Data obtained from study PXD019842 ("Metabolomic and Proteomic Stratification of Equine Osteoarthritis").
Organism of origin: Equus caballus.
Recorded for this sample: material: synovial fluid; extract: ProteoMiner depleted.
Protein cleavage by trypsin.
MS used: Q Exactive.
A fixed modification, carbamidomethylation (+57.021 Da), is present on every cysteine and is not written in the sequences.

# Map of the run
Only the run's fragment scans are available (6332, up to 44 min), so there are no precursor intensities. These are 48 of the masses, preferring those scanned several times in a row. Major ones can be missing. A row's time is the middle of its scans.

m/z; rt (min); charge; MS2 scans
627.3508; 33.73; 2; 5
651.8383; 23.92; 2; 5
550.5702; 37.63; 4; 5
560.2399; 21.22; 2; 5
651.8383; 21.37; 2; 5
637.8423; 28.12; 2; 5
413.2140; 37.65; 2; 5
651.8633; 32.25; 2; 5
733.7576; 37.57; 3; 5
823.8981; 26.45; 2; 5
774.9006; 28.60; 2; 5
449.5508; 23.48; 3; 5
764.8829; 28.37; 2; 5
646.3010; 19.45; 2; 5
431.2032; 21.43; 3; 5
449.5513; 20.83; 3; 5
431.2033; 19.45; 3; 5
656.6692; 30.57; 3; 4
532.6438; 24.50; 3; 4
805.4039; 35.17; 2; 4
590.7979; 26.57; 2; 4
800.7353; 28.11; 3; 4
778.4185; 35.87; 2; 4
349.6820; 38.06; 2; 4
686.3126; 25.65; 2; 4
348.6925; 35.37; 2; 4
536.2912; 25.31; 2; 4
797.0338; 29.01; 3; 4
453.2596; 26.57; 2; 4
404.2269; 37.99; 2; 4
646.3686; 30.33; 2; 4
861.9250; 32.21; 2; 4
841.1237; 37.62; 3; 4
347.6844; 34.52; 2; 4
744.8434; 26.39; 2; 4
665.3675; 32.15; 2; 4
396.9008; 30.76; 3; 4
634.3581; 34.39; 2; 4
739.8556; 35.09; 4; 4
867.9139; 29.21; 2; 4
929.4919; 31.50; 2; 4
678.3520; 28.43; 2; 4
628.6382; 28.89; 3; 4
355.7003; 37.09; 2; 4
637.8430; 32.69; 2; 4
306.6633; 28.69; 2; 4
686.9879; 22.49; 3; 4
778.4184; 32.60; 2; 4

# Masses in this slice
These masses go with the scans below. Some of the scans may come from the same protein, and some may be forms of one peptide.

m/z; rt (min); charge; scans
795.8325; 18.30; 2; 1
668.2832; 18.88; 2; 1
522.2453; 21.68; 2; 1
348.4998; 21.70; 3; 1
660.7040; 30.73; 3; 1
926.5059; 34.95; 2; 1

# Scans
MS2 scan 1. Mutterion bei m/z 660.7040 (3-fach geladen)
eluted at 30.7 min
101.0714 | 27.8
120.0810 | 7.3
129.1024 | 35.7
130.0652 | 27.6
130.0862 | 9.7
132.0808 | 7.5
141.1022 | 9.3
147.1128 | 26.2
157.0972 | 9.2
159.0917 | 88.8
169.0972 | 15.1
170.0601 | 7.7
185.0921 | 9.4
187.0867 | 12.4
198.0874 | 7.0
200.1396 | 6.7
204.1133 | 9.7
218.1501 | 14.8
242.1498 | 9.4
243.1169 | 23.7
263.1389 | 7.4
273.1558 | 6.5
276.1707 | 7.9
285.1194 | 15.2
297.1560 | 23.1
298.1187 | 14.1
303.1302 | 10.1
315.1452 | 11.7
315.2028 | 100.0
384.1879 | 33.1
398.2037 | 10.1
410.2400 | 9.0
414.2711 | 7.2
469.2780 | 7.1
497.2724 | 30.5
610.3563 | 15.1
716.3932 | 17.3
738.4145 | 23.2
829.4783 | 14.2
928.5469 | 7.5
ID: SPAQILQWQVLSNTVPAK
Certainty: 99%
Protein: Kappa-casein (CSN3, P02668, Bos taurus), a common contaminant
Ions assigned: 101.0714 Q immonium, 129.1024 y1-H2O, 130.0862 y1-NH3, 141.1022 internal PA-CO, 147.1128 y1, 157.0972 a2, 159.0917 W immonium, 169.0972 internal PA, 185.0921 b2, 200.1396 y2-H2O, 218.1501 y2, 242.1498 internal QI, 285.1194 internal SNT-H2O, 297.1560 internal PAQ, 303.1302 internal SNT, 315.1452 internal QW, 315.2028 y3, 384.1879 b4, 410.2400 internal PAQI, 414.2711 y4, 469.2780 a5, 497.2724 b5, 610.3563 b6, 716.3932 y7, 738.4145 b7, 829.4783 y8, 928.5469 y9

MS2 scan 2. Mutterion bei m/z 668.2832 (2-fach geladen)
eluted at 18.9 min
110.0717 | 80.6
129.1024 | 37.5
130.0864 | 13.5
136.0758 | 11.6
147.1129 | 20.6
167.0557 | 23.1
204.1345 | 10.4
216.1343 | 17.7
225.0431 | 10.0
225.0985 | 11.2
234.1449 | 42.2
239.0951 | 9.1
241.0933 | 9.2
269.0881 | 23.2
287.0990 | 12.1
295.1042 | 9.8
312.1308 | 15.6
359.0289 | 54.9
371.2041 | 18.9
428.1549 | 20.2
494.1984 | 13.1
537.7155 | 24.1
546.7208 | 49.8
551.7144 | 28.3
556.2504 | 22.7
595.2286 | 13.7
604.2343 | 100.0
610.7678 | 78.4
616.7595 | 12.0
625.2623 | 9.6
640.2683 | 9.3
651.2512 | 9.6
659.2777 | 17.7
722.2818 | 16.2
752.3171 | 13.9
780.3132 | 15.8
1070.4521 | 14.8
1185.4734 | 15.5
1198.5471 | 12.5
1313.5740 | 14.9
ID: unidentified

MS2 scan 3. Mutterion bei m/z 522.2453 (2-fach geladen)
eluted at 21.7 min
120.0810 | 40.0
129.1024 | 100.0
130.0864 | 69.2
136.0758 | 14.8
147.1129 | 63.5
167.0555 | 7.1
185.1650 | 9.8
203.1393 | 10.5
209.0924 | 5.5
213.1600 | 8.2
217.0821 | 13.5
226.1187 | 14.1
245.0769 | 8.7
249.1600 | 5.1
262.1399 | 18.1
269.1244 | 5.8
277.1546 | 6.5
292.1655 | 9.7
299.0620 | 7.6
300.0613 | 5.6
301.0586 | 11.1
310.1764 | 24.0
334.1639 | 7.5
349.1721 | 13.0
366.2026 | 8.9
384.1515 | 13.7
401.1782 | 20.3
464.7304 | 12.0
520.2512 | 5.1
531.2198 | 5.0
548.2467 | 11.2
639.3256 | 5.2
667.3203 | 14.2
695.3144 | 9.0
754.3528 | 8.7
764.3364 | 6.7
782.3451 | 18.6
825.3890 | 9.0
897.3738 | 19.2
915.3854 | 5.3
ID: DERFFSDK
Certainty: 99%
Protein: Kappa-casein (CSN3, P02668, Bos taurus), a common contaminant
Ions assigned: 120.0810 F immonium, 129.1024 y1-H2O, 130.0864 y1-NH3, 147.1129 y1, 217.0821 a2, 245.0769 b2, 262.1399 y2, 349.1721 y3, 384.1515 b3-NH3, 401.1782 b3, 464.7304 y7²⁺, 520.2512 a4, 531.2198 b4-NH3, 548.2467 b4, 667.3203 a5, 695.3144 b5, 754.3528 a6, 764.3364 b6-H2O, 782.3451 b6, 897.3738 b7

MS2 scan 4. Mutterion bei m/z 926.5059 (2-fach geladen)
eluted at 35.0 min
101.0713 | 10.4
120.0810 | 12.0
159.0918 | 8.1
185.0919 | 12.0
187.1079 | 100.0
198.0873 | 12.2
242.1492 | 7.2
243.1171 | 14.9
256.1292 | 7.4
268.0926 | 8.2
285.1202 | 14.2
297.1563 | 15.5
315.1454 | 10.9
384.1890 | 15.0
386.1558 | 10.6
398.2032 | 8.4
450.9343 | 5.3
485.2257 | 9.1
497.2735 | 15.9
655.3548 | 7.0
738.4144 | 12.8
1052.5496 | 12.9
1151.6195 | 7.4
Relative to scan 1, this peptide measures about 128.09 Da lighter. The peaks in common include that scan's b2, b4, b5 and b7. Shifted by that mass: that scan's y3 to 187.1079 (y2 here).
ID: SPAQILQWQVLSNTVPA
Certainty: 99%
Protein: Kappa-casein (CSN3, P02668, Bos taurus), a common contaminant
Ions assigned: 101.0713 Q immonium, 159.0918 W immonium, 185.0919 b2, 187.1079 y2, 242.1492 internal QI, 256.1292 b3, 297.1563 internal PAQ, 315.1454 internal QW, 384.1890 b4, 497.2735 b5, 738.4144 b7, 1052.5496 b9, 1151.6195 b10

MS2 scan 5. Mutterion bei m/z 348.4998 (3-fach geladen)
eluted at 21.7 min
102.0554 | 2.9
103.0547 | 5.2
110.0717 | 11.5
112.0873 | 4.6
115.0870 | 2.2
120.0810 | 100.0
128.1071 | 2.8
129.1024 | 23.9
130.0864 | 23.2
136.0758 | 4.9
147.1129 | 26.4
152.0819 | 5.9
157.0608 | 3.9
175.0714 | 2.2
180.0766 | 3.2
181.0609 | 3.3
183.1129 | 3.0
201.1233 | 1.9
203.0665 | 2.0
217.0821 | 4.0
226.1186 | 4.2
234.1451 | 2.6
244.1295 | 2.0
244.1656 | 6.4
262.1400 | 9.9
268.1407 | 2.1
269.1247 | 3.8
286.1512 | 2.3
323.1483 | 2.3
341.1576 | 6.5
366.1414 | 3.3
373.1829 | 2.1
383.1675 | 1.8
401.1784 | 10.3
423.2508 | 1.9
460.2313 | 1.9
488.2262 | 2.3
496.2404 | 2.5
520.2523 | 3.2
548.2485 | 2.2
The same neutral mass as scan 3, at another charge and at about the same time. Shared peaks include scan 3's b3, b4, y1 and y2.
ID: DERFFSDK
Certainty: 98%
Protein: Kappa-casein (CSN3, P02668, Bos taurus), a common contaminant
Ions assigned: 102.0554 E immonium, 112.0873 R-NH3 immonium, 120.0810 F immonium, 129.1024 y1-H2O, 130.0864 y1-NH3, 147.1129 y1, 175.0714 internal SD-CO, 203.0665 internal SD, 217.0821 a2, 244.1295 y2-H2O, 262.1400 y2, 268.1407 internal ER-H2O, 286.1512 internal ER, 373.1829 a3, 383.1675 b3-H2O, 401.1784 b3, 496.2404 y4, 520.2523 a4, 548.2485 b4

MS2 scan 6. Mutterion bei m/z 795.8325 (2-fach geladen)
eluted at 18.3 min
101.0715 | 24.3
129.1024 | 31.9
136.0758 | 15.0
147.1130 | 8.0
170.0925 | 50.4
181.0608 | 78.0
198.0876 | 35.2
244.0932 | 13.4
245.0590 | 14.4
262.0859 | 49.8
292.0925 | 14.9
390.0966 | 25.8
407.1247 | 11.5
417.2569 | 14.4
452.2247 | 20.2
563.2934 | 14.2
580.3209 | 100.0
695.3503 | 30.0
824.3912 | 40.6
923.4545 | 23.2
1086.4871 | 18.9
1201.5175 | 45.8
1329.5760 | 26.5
ID: NM[+15.9949]QDM[+31.9898]VEDYRNK
Certainty: 90%
Protein: Keratin, type II cytoskeletal 1 (KRT1, P04264, Homo sapiens) (or a close relative), a common contaminant
Ions assigned: 101.0715 Q immonium, 129.1024 y1-H2O, 136.0758 Y immonium, 147.1130 y1, 198.0876 b2-CH4SO, 244.0932 internal QD, 245.0590 b2-NH3, 262.0859 b2, 407.1247 internal QDM[+31.9898], 417.2569 y3, 563.2934 y4-NH3, 580.3209 y4, 695.3503 y5, 824.3912 y6, 923.4545 y7, 1086.4871 y8, 1201.5175 y9, 1329.5760 y10

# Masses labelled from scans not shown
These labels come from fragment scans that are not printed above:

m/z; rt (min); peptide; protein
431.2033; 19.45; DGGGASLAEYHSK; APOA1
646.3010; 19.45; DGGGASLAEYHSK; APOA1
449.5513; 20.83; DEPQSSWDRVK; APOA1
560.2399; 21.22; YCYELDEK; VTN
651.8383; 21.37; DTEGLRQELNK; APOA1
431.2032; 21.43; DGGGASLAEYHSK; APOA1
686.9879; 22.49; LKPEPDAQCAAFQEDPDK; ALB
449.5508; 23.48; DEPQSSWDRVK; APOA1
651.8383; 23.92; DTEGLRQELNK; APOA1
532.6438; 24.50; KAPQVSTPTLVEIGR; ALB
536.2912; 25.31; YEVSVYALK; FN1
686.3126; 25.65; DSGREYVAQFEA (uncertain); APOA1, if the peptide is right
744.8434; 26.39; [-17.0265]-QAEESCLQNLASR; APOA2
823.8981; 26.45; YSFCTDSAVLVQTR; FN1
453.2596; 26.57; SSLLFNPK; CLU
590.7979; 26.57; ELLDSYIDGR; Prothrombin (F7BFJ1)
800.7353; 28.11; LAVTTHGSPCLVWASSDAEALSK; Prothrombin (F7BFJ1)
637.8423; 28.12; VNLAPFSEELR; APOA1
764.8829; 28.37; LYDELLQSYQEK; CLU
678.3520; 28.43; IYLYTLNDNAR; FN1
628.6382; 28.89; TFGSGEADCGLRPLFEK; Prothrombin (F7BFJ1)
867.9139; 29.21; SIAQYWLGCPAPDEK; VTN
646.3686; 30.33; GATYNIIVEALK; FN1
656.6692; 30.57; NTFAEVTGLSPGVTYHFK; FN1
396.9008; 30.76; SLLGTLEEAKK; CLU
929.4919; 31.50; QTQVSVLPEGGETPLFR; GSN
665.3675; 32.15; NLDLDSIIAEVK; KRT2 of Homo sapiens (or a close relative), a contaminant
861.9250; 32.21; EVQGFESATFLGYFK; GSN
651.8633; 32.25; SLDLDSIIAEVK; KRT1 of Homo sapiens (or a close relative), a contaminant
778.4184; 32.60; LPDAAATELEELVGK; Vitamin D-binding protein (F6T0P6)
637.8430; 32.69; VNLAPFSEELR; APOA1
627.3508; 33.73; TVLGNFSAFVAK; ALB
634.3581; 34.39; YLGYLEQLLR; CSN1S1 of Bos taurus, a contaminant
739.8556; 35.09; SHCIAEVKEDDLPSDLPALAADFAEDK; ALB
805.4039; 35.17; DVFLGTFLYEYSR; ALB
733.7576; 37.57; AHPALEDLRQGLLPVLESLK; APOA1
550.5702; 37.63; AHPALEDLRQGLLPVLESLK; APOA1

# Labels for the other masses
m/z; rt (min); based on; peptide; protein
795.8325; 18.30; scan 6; NM[+15.9949]QDM[+31.9898]VEDYRNK; KRT1 of Homo sapiens (or a close relative), a contaminant
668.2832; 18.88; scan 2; no label; -
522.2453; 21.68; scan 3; DERFFSDK; CSN3 of Bos taurus, a contaminant
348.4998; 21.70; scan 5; DERFFSDK; CSN3 of Bos taurus, a contaminant
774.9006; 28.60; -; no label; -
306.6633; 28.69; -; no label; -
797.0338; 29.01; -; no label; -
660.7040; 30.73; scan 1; SPAQILQWQVLSNTVPAK; CSN3 of Bos taurus, a contaminant
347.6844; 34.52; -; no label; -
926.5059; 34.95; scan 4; SPAQILQWQVLSNTVPA; CSN3 of Bos taurus, a contaminant
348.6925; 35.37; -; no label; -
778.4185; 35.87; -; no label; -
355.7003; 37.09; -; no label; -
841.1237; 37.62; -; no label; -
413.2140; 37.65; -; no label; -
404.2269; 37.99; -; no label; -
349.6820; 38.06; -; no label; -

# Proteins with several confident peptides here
- Scans 1, 3, 4 and 5: 3 peptides of Kappa-casein (CSN3, P02668, Bos taurus), a common contaminant. These scans cover residues 35-42 and 90-107 of its 190 residues.